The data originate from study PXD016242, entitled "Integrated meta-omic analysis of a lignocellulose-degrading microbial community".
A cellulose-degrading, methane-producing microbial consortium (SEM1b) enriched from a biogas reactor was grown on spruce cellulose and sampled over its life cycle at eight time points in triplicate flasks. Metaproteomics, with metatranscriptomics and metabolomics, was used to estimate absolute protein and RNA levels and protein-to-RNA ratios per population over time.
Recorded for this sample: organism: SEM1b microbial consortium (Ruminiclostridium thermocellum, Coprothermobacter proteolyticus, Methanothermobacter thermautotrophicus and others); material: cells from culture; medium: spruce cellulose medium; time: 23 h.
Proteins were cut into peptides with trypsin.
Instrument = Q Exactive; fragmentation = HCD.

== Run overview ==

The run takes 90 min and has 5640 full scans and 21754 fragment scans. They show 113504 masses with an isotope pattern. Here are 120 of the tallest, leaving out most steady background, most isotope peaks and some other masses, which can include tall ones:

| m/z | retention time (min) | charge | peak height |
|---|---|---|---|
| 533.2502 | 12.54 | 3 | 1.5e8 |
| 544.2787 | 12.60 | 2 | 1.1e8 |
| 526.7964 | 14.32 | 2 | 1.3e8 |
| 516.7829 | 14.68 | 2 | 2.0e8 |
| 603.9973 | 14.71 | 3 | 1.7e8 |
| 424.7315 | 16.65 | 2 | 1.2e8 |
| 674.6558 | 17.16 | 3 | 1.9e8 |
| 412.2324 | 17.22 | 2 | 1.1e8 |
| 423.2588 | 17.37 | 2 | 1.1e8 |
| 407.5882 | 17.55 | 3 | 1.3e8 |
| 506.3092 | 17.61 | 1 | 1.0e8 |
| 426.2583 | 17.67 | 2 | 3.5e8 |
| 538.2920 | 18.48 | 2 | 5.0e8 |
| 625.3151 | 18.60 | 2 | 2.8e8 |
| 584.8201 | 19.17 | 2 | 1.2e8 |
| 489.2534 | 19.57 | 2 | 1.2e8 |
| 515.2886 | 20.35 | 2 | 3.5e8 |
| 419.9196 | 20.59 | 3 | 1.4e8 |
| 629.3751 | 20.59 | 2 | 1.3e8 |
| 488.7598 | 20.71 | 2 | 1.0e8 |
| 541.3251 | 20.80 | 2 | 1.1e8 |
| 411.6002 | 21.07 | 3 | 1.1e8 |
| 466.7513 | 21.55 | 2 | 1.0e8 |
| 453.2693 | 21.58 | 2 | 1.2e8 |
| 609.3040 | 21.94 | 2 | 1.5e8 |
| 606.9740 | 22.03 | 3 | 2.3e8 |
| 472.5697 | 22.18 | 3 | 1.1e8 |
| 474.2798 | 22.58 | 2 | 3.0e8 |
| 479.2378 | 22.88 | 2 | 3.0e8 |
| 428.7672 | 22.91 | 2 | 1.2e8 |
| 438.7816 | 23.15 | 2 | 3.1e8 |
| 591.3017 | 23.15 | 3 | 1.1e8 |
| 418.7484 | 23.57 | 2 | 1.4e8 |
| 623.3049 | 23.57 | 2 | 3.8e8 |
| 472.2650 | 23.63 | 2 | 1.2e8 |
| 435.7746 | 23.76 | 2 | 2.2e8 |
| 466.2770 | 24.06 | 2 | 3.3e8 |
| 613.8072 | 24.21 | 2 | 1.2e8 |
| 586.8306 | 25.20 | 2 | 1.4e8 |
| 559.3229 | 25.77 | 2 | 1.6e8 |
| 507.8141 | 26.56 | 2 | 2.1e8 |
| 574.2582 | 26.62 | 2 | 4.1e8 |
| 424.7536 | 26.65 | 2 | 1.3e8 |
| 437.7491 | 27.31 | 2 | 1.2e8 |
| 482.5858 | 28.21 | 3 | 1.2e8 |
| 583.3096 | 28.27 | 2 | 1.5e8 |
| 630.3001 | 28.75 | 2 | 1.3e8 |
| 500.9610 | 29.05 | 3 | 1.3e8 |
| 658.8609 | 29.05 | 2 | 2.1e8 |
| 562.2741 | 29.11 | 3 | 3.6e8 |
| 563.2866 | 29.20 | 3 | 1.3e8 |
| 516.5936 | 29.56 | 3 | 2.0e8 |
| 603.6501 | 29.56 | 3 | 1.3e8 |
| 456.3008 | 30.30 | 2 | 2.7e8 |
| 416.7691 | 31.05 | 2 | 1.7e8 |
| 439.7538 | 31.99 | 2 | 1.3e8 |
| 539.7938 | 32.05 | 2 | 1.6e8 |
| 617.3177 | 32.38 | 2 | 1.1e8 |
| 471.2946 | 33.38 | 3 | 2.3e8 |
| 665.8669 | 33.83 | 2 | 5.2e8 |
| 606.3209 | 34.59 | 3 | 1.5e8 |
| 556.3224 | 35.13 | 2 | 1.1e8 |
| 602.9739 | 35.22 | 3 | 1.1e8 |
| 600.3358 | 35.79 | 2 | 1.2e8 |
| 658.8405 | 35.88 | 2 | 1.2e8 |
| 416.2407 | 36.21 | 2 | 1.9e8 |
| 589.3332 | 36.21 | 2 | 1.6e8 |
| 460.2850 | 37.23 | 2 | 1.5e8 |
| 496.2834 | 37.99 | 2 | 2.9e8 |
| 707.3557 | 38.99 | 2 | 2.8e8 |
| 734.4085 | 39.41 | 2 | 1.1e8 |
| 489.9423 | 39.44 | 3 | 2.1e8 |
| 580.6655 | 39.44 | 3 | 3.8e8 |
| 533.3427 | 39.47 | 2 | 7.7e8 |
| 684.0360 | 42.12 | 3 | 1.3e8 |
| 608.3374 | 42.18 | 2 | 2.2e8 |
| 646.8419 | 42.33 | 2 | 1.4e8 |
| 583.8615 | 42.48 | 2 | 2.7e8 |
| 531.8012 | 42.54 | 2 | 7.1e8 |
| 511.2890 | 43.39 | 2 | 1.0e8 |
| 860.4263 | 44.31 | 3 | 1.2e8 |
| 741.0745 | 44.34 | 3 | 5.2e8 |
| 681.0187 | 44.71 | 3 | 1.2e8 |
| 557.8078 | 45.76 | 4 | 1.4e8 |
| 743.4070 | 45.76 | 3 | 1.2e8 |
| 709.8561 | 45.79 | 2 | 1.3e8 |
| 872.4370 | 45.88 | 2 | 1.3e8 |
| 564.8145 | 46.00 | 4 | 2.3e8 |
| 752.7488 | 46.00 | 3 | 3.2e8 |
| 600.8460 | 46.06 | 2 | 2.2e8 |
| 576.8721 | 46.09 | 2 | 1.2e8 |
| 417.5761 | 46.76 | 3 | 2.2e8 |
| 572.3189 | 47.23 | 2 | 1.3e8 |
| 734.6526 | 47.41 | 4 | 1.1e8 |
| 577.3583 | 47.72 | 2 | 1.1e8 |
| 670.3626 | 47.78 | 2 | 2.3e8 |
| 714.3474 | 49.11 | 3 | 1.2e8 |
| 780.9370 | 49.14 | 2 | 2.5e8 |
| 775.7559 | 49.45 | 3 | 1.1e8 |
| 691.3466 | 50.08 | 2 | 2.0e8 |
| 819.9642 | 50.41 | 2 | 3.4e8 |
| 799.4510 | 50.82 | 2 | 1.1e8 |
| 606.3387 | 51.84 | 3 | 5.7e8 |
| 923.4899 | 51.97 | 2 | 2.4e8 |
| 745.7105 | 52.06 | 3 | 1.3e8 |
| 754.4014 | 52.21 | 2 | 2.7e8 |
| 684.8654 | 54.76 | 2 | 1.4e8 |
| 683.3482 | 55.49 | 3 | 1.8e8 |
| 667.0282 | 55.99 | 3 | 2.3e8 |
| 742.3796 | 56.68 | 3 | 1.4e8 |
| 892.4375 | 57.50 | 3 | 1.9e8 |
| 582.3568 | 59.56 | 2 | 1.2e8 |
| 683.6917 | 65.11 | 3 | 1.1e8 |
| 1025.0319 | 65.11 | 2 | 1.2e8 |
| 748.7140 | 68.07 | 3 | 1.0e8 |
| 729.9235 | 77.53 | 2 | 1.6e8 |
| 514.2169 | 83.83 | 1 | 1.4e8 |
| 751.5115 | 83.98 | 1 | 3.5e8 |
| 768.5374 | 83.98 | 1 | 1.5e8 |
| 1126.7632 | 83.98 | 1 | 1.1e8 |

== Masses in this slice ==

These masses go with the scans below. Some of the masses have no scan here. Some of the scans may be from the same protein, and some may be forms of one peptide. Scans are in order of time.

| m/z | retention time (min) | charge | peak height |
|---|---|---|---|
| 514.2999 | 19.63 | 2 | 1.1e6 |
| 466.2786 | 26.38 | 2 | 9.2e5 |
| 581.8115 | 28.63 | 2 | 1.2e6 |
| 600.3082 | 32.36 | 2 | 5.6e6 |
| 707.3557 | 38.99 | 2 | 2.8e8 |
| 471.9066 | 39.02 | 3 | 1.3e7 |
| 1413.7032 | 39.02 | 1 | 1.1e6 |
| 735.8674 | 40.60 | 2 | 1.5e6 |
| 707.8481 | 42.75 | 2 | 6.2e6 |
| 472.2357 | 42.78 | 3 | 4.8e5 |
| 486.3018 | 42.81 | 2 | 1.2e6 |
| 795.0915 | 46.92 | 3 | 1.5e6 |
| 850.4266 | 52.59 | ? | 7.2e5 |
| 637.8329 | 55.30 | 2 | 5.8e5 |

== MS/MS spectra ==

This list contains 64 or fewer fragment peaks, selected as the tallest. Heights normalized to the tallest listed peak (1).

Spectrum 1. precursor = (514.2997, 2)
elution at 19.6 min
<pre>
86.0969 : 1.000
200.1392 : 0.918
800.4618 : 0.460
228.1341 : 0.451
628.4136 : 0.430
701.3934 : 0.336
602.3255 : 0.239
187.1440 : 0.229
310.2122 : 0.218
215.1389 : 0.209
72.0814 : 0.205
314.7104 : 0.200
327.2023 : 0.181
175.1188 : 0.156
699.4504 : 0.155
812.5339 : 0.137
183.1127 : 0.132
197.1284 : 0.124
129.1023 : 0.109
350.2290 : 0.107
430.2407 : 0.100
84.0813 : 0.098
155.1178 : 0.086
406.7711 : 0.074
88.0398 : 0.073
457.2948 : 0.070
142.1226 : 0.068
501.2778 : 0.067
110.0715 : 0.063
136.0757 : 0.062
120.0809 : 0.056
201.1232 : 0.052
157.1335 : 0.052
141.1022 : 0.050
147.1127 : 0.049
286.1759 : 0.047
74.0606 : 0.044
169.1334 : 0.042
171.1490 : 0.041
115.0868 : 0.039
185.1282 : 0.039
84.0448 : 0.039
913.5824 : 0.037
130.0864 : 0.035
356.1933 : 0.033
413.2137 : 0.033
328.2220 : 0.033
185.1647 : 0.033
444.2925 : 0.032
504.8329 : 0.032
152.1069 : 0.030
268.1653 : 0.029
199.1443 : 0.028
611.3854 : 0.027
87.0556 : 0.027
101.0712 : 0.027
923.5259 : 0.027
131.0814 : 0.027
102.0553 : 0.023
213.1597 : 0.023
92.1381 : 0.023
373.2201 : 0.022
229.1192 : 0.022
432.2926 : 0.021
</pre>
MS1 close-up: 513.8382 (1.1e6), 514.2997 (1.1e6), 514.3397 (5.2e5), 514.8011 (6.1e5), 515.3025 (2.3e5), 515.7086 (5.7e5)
Peak assignments:
175.12  y1+ +R
373.22  y3+ +PT
430.24  y4+ +G
501.28  y5+ +A
602.33  y6+ +T
701.39  y7+ +V
800.46  y8+ +V
228.13  b2+ +NI
327.20  b3+ +V
356.19  y3-NH3+
413.21  y4-NH3+
87.06  a1+
200.14  a2+
171.15  internal VV-CO
183.11  internal VT-H2O
185.16  internal IV-CO
199.14  internal VV
201.12  internal VT
213.16  internal IV
72.08  imm(V)
74.06  imm(T)
86.10  imm(L/I)
Best match: NIVVTAGPTR
Chance of being right: 0.99
Other possibilities: none
Protein: Coenzyme A biosynthesis bifunctional protein CoaBC (coaBC, B5Y9P4, Coprothermobacter proteolyticus)

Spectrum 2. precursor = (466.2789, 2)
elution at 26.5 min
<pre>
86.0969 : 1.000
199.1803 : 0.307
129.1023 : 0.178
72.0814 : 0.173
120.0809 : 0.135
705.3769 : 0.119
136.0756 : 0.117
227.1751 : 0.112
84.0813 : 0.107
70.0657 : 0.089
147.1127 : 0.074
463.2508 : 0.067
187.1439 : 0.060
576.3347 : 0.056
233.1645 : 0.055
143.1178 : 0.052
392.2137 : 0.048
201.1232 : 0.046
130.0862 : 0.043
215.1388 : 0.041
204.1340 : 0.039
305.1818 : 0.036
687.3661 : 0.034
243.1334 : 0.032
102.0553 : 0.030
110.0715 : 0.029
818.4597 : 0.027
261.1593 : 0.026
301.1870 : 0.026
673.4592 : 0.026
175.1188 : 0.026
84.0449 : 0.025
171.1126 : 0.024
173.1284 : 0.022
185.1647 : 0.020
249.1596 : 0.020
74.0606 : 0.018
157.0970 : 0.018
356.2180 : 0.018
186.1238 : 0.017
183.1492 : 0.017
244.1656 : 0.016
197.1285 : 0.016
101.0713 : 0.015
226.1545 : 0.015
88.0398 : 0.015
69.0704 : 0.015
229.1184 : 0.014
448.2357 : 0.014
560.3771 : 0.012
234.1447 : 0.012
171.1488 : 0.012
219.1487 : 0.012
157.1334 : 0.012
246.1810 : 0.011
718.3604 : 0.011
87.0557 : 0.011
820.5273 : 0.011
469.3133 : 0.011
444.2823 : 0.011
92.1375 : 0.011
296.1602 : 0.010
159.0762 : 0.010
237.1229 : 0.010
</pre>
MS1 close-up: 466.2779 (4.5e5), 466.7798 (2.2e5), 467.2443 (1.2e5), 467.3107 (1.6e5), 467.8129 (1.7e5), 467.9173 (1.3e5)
Peak assignments:
147.11  y1+ +K
204.13  y2+ +G
305.18  y3+ +T
392.21  y4+ +S
463.25  y5+ +A
576.33  y6+ +I
705.38  y7+ +E
818.46  y8+ +L
227.18  b2+ +LL
356.22  b3+ +E
129.10  y1-H2O+
130.09  y1-NH3+
186.12  y2-H2O+
687.37  y7-H2O+
199.18  a2+
159.08  internal AS
215.14  internal LE-CO
243.13  internal LE
74.06  imm(T)
84.04  imm(E-H2O)
84.08  imm(K-NH3)
86.10  imm(L/I)
102.06  imm(E)
Best match: LLEIASTGK
Chance of being right: 0.99
Other possibilities: none
Protein: Pyruvate flavodoxin/ferredoxin oxidoreductase domain protein (Cthe_2392, A3DI15, Acetivibrio thermocellus)

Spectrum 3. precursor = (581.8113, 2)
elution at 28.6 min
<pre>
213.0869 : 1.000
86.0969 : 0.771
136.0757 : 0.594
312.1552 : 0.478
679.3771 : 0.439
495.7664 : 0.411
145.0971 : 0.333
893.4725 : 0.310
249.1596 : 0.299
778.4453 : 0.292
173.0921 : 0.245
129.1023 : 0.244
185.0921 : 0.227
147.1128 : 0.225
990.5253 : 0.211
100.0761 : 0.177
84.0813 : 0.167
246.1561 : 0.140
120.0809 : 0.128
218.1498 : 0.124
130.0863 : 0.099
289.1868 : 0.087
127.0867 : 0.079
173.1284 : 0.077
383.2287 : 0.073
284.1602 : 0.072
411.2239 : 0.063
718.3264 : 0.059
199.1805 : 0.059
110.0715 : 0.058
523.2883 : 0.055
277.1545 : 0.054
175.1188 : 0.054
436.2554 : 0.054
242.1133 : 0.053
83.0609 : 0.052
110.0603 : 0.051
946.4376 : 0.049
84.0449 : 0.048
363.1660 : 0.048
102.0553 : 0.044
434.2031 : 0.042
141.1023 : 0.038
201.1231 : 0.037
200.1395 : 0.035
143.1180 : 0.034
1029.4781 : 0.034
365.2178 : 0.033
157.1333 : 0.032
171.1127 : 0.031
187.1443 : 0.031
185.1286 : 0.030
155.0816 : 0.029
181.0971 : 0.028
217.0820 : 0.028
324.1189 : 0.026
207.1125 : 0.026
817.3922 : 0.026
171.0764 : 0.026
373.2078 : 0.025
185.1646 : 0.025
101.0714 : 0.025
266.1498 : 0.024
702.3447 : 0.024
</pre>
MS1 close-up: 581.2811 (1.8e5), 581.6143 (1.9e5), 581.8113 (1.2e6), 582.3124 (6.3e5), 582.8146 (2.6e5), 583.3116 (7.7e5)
Peak assignments:
147.11  y1+ +K
218.15  y2+ +A
289.19  y3+ +A
436.26  y4+ +F
523.29  y5+ +S
679.38  y7+ +VG
778.45  y8+ +V
893.47  y9+ +D
990.53  y10+ +P
495.77  y10++
173.09  b2+ +AT
129.10  y1-H2O+
130.09  y1-NH3+
200.14  y2-H2O+
201.12  y2-NH3+
155.08  b2-H2O+
145.10  a2+
312.16  internal PDV
363.17  internal GSFA
411.22  internal PDVV
84.08  imm(K-NH3)
120.08  imm(F)
Best match: ATPDVVGSFAAK
Chance of being right: 0.99
Other possibilities: none
Protein: Coenzyme A biosynthesis bifunctional protein CoaBC (coaBC, B5Y9P4, Coprothermobacter proteolyticus)

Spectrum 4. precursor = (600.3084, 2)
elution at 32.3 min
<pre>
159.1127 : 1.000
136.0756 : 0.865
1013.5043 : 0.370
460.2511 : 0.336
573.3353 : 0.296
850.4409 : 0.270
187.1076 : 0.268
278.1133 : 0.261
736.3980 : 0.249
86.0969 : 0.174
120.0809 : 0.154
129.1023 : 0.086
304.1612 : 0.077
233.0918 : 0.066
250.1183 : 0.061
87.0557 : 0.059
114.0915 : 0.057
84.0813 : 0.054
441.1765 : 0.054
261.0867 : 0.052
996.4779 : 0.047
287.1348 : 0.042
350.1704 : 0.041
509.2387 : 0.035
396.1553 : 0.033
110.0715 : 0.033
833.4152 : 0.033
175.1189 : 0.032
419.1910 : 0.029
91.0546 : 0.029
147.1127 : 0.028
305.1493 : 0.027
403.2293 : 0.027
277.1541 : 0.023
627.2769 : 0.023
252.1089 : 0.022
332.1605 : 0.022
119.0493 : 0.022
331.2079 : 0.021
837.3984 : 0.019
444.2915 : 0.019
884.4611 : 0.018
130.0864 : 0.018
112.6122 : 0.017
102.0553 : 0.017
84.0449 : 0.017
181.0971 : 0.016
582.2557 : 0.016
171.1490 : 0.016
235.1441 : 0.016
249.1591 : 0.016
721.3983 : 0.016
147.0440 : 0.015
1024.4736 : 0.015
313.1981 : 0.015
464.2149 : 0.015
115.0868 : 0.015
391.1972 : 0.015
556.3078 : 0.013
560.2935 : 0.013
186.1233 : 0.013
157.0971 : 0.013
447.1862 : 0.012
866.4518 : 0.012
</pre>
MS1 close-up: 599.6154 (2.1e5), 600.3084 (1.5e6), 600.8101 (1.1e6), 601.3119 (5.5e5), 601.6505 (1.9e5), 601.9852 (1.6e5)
Peak assignments:
304.16  y2+ +RE
403.23  y3+ +V
460.25  y4+ +G
573.34  y5+ +L
736.40  y6+ +Y
850.44  y7+ +N
1013.50  y8+ +Y
187.11  b2+ +SV
350.17  b3+ +Y
464.21  b4+ +N
627.28  b5+ +Y
287.13  y2-NH3+
556.31  y5-NH3+
833.42  y7-NH3+
996.48  y8-NH3+
332.16  b3-H2O+
447.19  b4-NH3+
159.11  a2+
129.10  internal GV-CO
157.10  internal GV
249.16  internal YL-CO
250.12  internal YN-CO
277.15  internal YL
278.11  internal YN
313.20  internal GVR
391.20  internal NYL
441.18  internal YNY
84.04  imm(E-H2O)
86.10  imm(L/I)
87.06  imm(N)
102.06  imm(E)
136.08  imm(Y)
Best match: SVYNYLGVRE
Chance of being right: 0.99
Other possibilities: none
Protein: Pyruvate flavodoxin/ferredoxin oxidoreductase domain protein (Cthe_2392, A3DI15, Acetivibrio thermocellus)

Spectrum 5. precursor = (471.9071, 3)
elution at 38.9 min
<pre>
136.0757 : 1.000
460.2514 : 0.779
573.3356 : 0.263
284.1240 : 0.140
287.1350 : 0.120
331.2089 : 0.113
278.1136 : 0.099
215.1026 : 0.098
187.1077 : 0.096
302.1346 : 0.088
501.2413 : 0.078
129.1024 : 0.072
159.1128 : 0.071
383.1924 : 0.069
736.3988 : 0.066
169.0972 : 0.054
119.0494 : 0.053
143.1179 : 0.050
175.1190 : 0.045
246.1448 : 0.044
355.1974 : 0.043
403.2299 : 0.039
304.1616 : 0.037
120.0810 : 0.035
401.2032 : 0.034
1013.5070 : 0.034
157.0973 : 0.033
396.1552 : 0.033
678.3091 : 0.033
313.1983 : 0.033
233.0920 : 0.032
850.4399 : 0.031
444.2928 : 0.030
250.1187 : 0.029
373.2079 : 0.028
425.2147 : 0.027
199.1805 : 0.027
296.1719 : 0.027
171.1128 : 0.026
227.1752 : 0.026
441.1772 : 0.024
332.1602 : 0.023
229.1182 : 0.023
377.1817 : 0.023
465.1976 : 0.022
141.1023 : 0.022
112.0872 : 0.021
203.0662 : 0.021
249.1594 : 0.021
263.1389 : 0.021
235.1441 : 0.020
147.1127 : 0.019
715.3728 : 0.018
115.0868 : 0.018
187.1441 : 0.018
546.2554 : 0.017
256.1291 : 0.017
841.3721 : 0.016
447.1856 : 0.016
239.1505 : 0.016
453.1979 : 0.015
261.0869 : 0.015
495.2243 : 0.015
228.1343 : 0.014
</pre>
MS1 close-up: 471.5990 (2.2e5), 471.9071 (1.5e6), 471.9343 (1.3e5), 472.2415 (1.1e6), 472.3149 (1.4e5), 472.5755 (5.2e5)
Compared with scan 4, the neutral mass is about 214.10 Da heavier. The peaks in common include that scan's y2+, y3+, y4+, y5+, y6+, y7+ and y8+. Moved by the same mass: that scan's b2+ to 401.20 (b4+ here), b4+ to 678.31 (b6+ here), b5+ to 841.37 (b7+ here).
Peak assignments:
304.16  y2+ +RE
403.23  y3+ +V
460.25  y4+ +G
573.34  y5+ +L
736.40  y6+ +Y
850.44  y7+ +N
1013.51  y8+ +Y
215.10  b2+ +VD
302.13  b3+ +S
401.20  b4+ +V
678.31  b6+ +YN
841.37  b7+ +Y
287.14  y2-NH3+
284.12  b3-H2O+
383.19  b4-H2O+
546.26  b5-H2O+
187.11  a2+
373.21  a4+
129.10  internal GV-CO
143.12  internal LG-CO
157.10  internal GV
171.11  internal LG
203.07  internal DS
235.14  internal VY-CO
250.12  internal YN-CO
263.14  internal VY
278.11  internal YN
313.20  internal GVR
377.18  internal VYN
441.18  internal YNY
465.20  internal DSVY
112.09  imm(R-NH3)
136.08  imm(Y)
Best match: VDSVYNYLGVRE
Chance of being right: 0.99
Other possibilities: none
Protein: Pyruvate flavodoxin/ferredoxin oxidoreductase domain protein (Cthe_2392, A3DI15, Acetivibrio thermocellus)

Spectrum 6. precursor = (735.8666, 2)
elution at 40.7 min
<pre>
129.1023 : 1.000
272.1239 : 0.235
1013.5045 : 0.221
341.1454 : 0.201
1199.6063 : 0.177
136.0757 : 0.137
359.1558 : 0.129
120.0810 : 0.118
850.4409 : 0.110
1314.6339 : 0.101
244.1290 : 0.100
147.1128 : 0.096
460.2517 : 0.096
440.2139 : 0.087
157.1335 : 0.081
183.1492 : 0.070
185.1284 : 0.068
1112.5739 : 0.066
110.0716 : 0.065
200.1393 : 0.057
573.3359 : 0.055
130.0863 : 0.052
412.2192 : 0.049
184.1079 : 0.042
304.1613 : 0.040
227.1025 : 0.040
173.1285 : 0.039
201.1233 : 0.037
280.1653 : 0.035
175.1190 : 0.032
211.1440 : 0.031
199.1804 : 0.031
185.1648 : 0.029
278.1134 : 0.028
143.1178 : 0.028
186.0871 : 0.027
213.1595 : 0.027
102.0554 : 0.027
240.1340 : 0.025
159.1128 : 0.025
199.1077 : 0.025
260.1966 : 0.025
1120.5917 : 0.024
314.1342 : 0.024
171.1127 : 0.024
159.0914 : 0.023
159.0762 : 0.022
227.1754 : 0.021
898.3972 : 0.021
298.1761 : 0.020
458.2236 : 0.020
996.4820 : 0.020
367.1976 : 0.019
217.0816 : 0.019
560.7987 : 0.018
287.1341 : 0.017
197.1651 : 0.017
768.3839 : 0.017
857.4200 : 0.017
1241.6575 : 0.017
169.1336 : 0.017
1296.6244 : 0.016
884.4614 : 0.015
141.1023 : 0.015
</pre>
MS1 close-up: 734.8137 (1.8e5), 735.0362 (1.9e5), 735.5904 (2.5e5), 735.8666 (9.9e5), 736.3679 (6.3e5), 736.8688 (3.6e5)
Relative to scan 5, the neutral mass is about 57.02 Da heavier. Recurring here: scan 5's y2+, y4+, y5+, y7+ and y8+. Moved by the same mass: that scan's b2+ to 272.12, b3+ to 359.16, b4+ to 458.22, b7+ to 898.40.
Peak assignments:
304.16  y2+ +RE
460.25  y4+ +GV
573.34  y5+ +L
850.44  y7+ +NY
1013.50  y8+ +Y
1112.57  y9+ +V
1199.61  y10+ +S
1314.63  y11+ +D
272.12  b2+ +[Carbamidomethyl]-VD
359.16  b3+ +S
458.22  b4+ +V
898.40  b7+ +YNY
287.13  y2-NH3+
996.48  y8-NH3+
1296.62  y11-H2O+
341.15  b3-H2O+
440.21  b4-H2O+
129.10  a1+
244.13  a2+
143.12  internal LG-CO
171.11  internal LG
278.11  internal YN
102.06  imm(E)
136.08  imm(Y)
Best match: [Carbamidomethyl]-VDSVYNYLGVRE
Chance of being right: 0.85
Other possibilities: another sequence or form [0.15]
Protein: Pyruvate flavodoxin/ferredoxin oxidoreductase domain protein (Cthe_2392, A3DI15, Acetivibrio thermocellus)

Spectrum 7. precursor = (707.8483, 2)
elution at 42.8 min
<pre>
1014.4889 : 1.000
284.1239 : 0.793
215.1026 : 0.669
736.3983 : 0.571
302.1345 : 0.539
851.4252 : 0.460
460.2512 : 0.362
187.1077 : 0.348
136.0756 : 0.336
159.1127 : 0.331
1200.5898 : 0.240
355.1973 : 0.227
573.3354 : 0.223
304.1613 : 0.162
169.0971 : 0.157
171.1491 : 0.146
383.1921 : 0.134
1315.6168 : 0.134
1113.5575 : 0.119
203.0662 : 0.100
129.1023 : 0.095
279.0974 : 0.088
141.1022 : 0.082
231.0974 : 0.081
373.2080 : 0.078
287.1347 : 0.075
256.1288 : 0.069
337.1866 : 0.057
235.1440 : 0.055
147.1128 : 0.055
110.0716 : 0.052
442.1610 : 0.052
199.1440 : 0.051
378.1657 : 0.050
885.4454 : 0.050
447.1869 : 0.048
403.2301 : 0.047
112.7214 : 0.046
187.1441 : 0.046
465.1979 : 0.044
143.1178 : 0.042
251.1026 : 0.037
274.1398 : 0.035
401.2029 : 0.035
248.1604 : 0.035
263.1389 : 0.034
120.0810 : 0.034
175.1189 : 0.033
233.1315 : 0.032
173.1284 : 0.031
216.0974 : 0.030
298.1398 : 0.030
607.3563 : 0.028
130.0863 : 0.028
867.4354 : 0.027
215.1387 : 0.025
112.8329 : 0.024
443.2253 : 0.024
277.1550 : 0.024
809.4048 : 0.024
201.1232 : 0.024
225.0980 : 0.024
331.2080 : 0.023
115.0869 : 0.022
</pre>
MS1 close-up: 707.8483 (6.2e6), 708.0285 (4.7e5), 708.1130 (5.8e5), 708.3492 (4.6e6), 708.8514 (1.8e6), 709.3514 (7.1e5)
Relative to scan 5, this peptide measures about 0.98 Da heavier. Shared peaks include scan 5's b2+, b3+, b4+, y2+, y3+, y4+, y5+ and y6+. Moved by the same mass: scan 5's y7+ to 851.43, y8+ to 1014.49.
Peak assignments:
304.16  y2+ +RE
403.23  y3+ +V
460.25  y4+ +G
573.34  y5+ +L
736.40  y6+ +Y
851.43  y7+ +N[Deamidated]
1014.49  y8+ +Y
1113.56  y9+ +V
1200.59  y10+ +S
1315.62  y11+ +D
215.10  b2+ +VD
302.13  b3+ +S
401.20  b4+ +V
287.13  y2-NH3+
443.23  y4-NH3+
284.12  b3-H2O+
383.19  b4-H2O+
187.11  a2+
274.14  a3+
373.21  a4+
203.07  internal DS
235.14  internal VY-CO
251.10  internal YN[Deamidated]-CO
263.14  internal VY
277.16  internal YL
279.10  internal YN[Deamidated]
378.17  internal VYN[Deamidated]
442.16  internal YN[Deamidated]Y
465.20  internal DSVY
136.08  imm(Y)
Best match: VDSVYN[Deamidated]YLGVRE
Chance of being right: 0.99
Other possibilities: none
Protein: Pyruvate flavodoxin/ferredoxin oxidoreductase domain protein (Cthe_2392, A3DI15, Acetivibrio thermocellus)

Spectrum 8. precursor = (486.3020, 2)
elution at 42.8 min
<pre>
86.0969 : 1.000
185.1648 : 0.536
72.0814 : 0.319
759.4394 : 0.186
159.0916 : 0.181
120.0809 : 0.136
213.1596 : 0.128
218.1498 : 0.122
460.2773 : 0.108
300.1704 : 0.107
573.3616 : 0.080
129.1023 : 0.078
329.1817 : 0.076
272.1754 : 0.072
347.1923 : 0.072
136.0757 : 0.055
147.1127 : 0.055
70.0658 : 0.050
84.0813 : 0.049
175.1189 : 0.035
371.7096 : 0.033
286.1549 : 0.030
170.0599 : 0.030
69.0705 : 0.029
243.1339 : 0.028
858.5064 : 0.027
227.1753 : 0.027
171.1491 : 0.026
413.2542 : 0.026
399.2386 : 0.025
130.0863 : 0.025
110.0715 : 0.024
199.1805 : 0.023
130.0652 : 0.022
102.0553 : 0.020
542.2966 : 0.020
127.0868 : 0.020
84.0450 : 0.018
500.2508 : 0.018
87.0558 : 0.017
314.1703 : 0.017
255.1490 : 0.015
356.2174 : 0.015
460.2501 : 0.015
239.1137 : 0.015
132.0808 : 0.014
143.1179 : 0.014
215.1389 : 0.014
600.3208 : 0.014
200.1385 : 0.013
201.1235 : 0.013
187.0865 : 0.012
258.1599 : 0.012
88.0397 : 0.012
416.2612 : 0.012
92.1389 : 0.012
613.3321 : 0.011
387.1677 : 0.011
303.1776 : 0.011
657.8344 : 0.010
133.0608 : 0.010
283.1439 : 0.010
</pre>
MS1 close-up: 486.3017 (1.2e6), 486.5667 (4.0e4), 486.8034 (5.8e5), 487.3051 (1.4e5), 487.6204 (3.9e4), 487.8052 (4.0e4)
Peak assignments:
147.11  y1+ +K
218.15  y2+ +A
347.19  y3+ +E
460.28  y4+ +I
573.36  y5+ +L
759.44  y6+ +W
858.51  y7+ +V
213.16  b2+ +IV
399.24  b3+ +W
129.10  y1-H2O+
130.09  y1-NH3+
200.14  y2-H2O+
201.12  y2-NH3+
329.18  y3-H2O+
371.71  y6-NH3++
185.16  a2+
199.18  internal LI-CO
215.14  internal IE-CO
227.18  internal LI
243.13  internal IE
258.16  internal VW-CO
272.18  internal WL-CO
286.15  internal VW
300.17  internal WL
314.17  internal IEA
356.22  internal LIE
413.25  internal WLI
542.30  internal WLIE
72.08  imm(V)
84.05  imm(E-H2O)
84.08  imm(K-NH3)
86.10  imm(L/I)
102.06  imm(E)
159.09  imm(W)
Best match: IVWLIEAK
Chance of being right: 0.99
Other possibilities: none
Protein: Coenzyme A biosynthesis bifunctional protein CoaBC (coaBC, B5Y9P4, Coprothermobacter proteolyticus)

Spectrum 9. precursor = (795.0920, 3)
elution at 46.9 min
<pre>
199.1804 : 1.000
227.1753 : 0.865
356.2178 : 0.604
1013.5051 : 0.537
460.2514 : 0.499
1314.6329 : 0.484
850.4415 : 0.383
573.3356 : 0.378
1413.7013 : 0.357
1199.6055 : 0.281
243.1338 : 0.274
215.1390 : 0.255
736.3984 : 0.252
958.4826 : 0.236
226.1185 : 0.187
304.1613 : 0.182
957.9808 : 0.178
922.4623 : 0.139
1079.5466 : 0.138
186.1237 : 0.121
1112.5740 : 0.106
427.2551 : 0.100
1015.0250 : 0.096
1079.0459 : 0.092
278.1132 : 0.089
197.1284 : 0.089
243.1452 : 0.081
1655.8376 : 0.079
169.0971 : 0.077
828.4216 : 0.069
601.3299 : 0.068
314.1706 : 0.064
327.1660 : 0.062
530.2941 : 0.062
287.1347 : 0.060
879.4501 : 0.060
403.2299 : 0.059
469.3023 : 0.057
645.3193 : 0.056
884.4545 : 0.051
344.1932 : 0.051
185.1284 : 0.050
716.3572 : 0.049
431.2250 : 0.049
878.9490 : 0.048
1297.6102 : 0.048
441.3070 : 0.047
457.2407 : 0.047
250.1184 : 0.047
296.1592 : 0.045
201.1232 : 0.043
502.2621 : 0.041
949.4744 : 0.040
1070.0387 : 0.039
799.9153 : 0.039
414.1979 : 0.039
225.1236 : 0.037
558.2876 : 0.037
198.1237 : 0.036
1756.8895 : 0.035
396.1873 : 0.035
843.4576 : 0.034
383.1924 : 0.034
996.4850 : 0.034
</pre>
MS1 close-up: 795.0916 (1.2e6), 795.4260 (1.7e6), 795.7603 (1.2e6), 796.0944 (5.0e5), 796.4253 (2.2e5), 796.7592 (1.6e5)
Relative to scan 6, this peptide measures about 912.54 Da heavier. Shared peaks include that scan's y2+, y4+, y5+, y7+, y8+, y9+, y10+ and y11+.
Peak assignments:
304.16  y2+ +RE
403.23  y3+ +V
460.25  y4+ +G
573.34  y5+ +L
736.40  y6+ +Y
850.44  y7+ +N
1013.51  y8+ +Y
1112.57  y9+ +V
1199.61  y10+ +S
1314.63  y11+ +D
1413.70  y12+ +V
799.92  y13++ +K[Carbamidomethyl]
1655.84  y14+ +G
828.42  y14++
1756.89  y15+ +T
878.95  y15++
922.46  y16++ +S
957.98  y17++ +A
1079.05  y19++ +EI
227.18  b2+ +LL
356.22  b3+ +E
469.30  b4+ +I
287.13  y2-NH3+
996.49  y8-NH3+
1297.61  y11-NH3+
949.47  y17-NH3++
1070.04  y19-H2O++
199.18  a2+
441.31  a4+
185.13  internal IA
215.14  internal LE-CO
225.12  internal LE-H2O
243.13  internal LE
243.15  internal GK[Carbamidomethyl]
250.12  internal YN-CO
278.11  internal YN
296.16  internal EIA-H2O
314.17  internal EIA
344.19  internal TGK[Carbamidomethyl]
427.26  internal LEIA
431.23  internal STGK[Carbamidomethyl]
457.24  internal GK[Carbamidomethyl]VD
879.45  y15++ M+1
958.48  y17++ M+1
1079.55  y19++ M+1
Best match: LLEIASTGK[Carbamidomethyl]VDSVYNYLGVRE
Chance of being right: 0.90
Other possibilities: none
Protein: Pyruvate flavodoxin/ferredoxin oxidoreductase domain protein (Cthe_2392, A3DI15, Acetivibrio thermocellus)

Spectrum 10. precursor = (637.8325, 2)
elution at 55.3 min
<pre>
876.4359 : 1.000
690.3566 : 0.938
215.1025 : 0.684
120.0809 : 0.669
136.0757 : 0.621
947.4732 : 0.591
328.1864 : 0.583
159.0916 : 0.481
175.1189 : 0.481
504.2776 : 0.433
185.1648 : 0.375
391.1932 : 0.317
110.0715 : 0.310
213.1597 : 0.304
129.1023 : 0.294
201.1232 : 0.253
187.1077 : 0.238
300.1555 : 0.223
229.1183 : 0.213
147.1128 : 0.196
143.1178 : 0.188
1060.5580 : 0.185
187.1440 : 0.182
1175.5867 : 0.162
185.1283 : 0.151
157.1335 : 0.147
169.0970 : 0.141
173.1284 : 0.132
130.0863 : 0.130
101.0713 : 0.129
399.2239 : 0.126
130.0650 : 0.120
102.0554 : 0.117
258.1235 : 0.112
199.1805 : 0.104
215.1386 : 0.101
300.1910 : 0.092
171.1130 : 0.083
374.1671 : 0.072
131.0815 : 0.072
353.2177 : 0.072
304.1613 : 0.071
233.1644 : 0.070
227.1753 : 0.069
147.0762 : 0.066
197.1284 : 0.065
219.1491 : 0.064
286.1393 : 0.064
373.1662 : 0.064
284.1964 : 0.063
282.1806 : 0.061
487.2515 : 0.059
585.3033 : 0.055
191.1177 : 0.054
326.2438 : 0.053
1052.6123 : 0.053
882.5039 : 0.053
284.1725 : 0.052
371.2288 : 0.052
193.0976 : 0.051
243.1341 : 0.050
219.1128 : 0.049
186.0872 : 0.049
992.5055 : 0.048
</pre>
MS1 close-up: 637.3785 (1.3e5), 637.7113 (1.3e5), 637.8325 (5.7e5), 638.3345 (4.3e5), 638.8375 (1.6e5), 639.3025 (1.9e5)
Peak assignments:
175.12  y1+ +R
304.16  y2+ +E
391.19  y3+ +S
504.28  y4+ +L
690.36  y5+ +W
876.44  y6+ +W
947.47  y7+ +A
1060.56  y8+ +L
1175.59  y9+ +D
215.10  b2+ +VD
328.19  b3+ +L
399.22  b4+ +A
585.30  b5+ +W
374.17  y3-NH3+
487.25  y4-NH3+
187.11  a2+
300.19  a3+
371.23  a4+
157.13  internal LA-CO
173.13  internal LS-CO
185.13  internal LA
201.12  internal LS
229.12  internal DL
258.12  internal AW
300.16  internal DLA
373.17  internal WW
102.06  imm(E)
159.09  imm(W)
Best match: VDLAWWLSER
Chance of being right: 0.99
Other possibilities: none
Protein: Coenzyme A biosynthesis bifunctional protein CoaBC (coaBC, B5Y9P4, Coprothermobacter proteolyticus)

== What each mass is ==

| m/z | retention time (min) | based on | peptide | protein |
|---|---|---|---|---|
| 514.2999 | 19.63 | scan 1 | NIVVTAGPTR | coaBC |
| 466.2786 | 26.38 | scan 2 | LLEIASTGK | Pyruvate flavodoxin/ferredoxin oxidoreductase domain protein (A3DI15) |
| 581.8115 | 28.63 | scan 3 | ATPDVVGSFAAK | coaBC |
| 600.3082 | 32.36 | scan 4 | SVYNYLGVRE | Pyruvate flavodoxin/ferredoxin oxidoreductase domain protein (A3DI15) |
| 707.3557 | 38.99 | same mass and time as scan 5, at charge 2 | VDSVYNYLGVRE | Pyruvate flavodoxin/ferredoxin oxidoreductase domain protein (A3DI15) |
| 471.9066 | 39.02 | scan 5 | VDSVYNYLGVRE | Pyruvate flavodoxin/ferredoxin oxidoreductase domain protein (A3DI15) |
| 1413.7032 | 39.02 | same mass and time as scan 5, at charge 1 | VDSVYNYLGVRE | Pyruvate flavodoxin/ferredoxin oxidoreductase domain protein (A3DI15) |
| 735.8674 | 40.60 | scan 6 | [Carbamidomethyl]-VDSVYNYLGVRE | Pyruvate flavodoxin/ferredoxin oxidoreductase domain protein (A3DI15) |
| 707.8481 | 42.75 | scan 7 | VDSVYN[Deamidated]YLGVRE | Pyruvate flavodoxin/ferredoxin oxidoreductase domain protein (A3DI15) |
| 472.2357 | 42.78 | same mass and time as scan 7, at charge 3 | VDSVYN[Deamidated]YLGVRE | Pyruvate flavodoxin/ferredoxin oxidoreductase domain protein (A3DI15) |
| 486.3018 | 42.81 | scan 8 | IVWLIEAK | coaBC |
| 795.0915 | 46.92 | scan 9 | LLEIASTGK[Carbamidomethyl]VDSVYNYLGVRE | Pyruvate flavodoxin/ferredoxin oxidoreductase domain protein (A3DI15) |
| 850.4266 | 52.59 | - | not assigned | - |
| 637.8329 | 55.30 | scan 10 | VDLAWWLSER | coaBC |

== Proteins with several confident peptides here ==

- Scans 1, 3, 8 and 10: 4 peptides of Coenzyme A biosynthesis bifunctional protein CoaBC (coaBC, B5Y9P4, Coprothermobacter proteolyticus). These scans cover residues 194-203, 305-316 and 385-402 of its 407 residues.
- Scans 2, 4, 5, 6, 7 and 9: 4 peptides of Pyruvate flavodoxin/ferredoxin oxidoreductase domain protein (Cthe_2392, A3DI15, Acetivibrio thermocellus). These scans cover residues 374-394 of its 394 residues.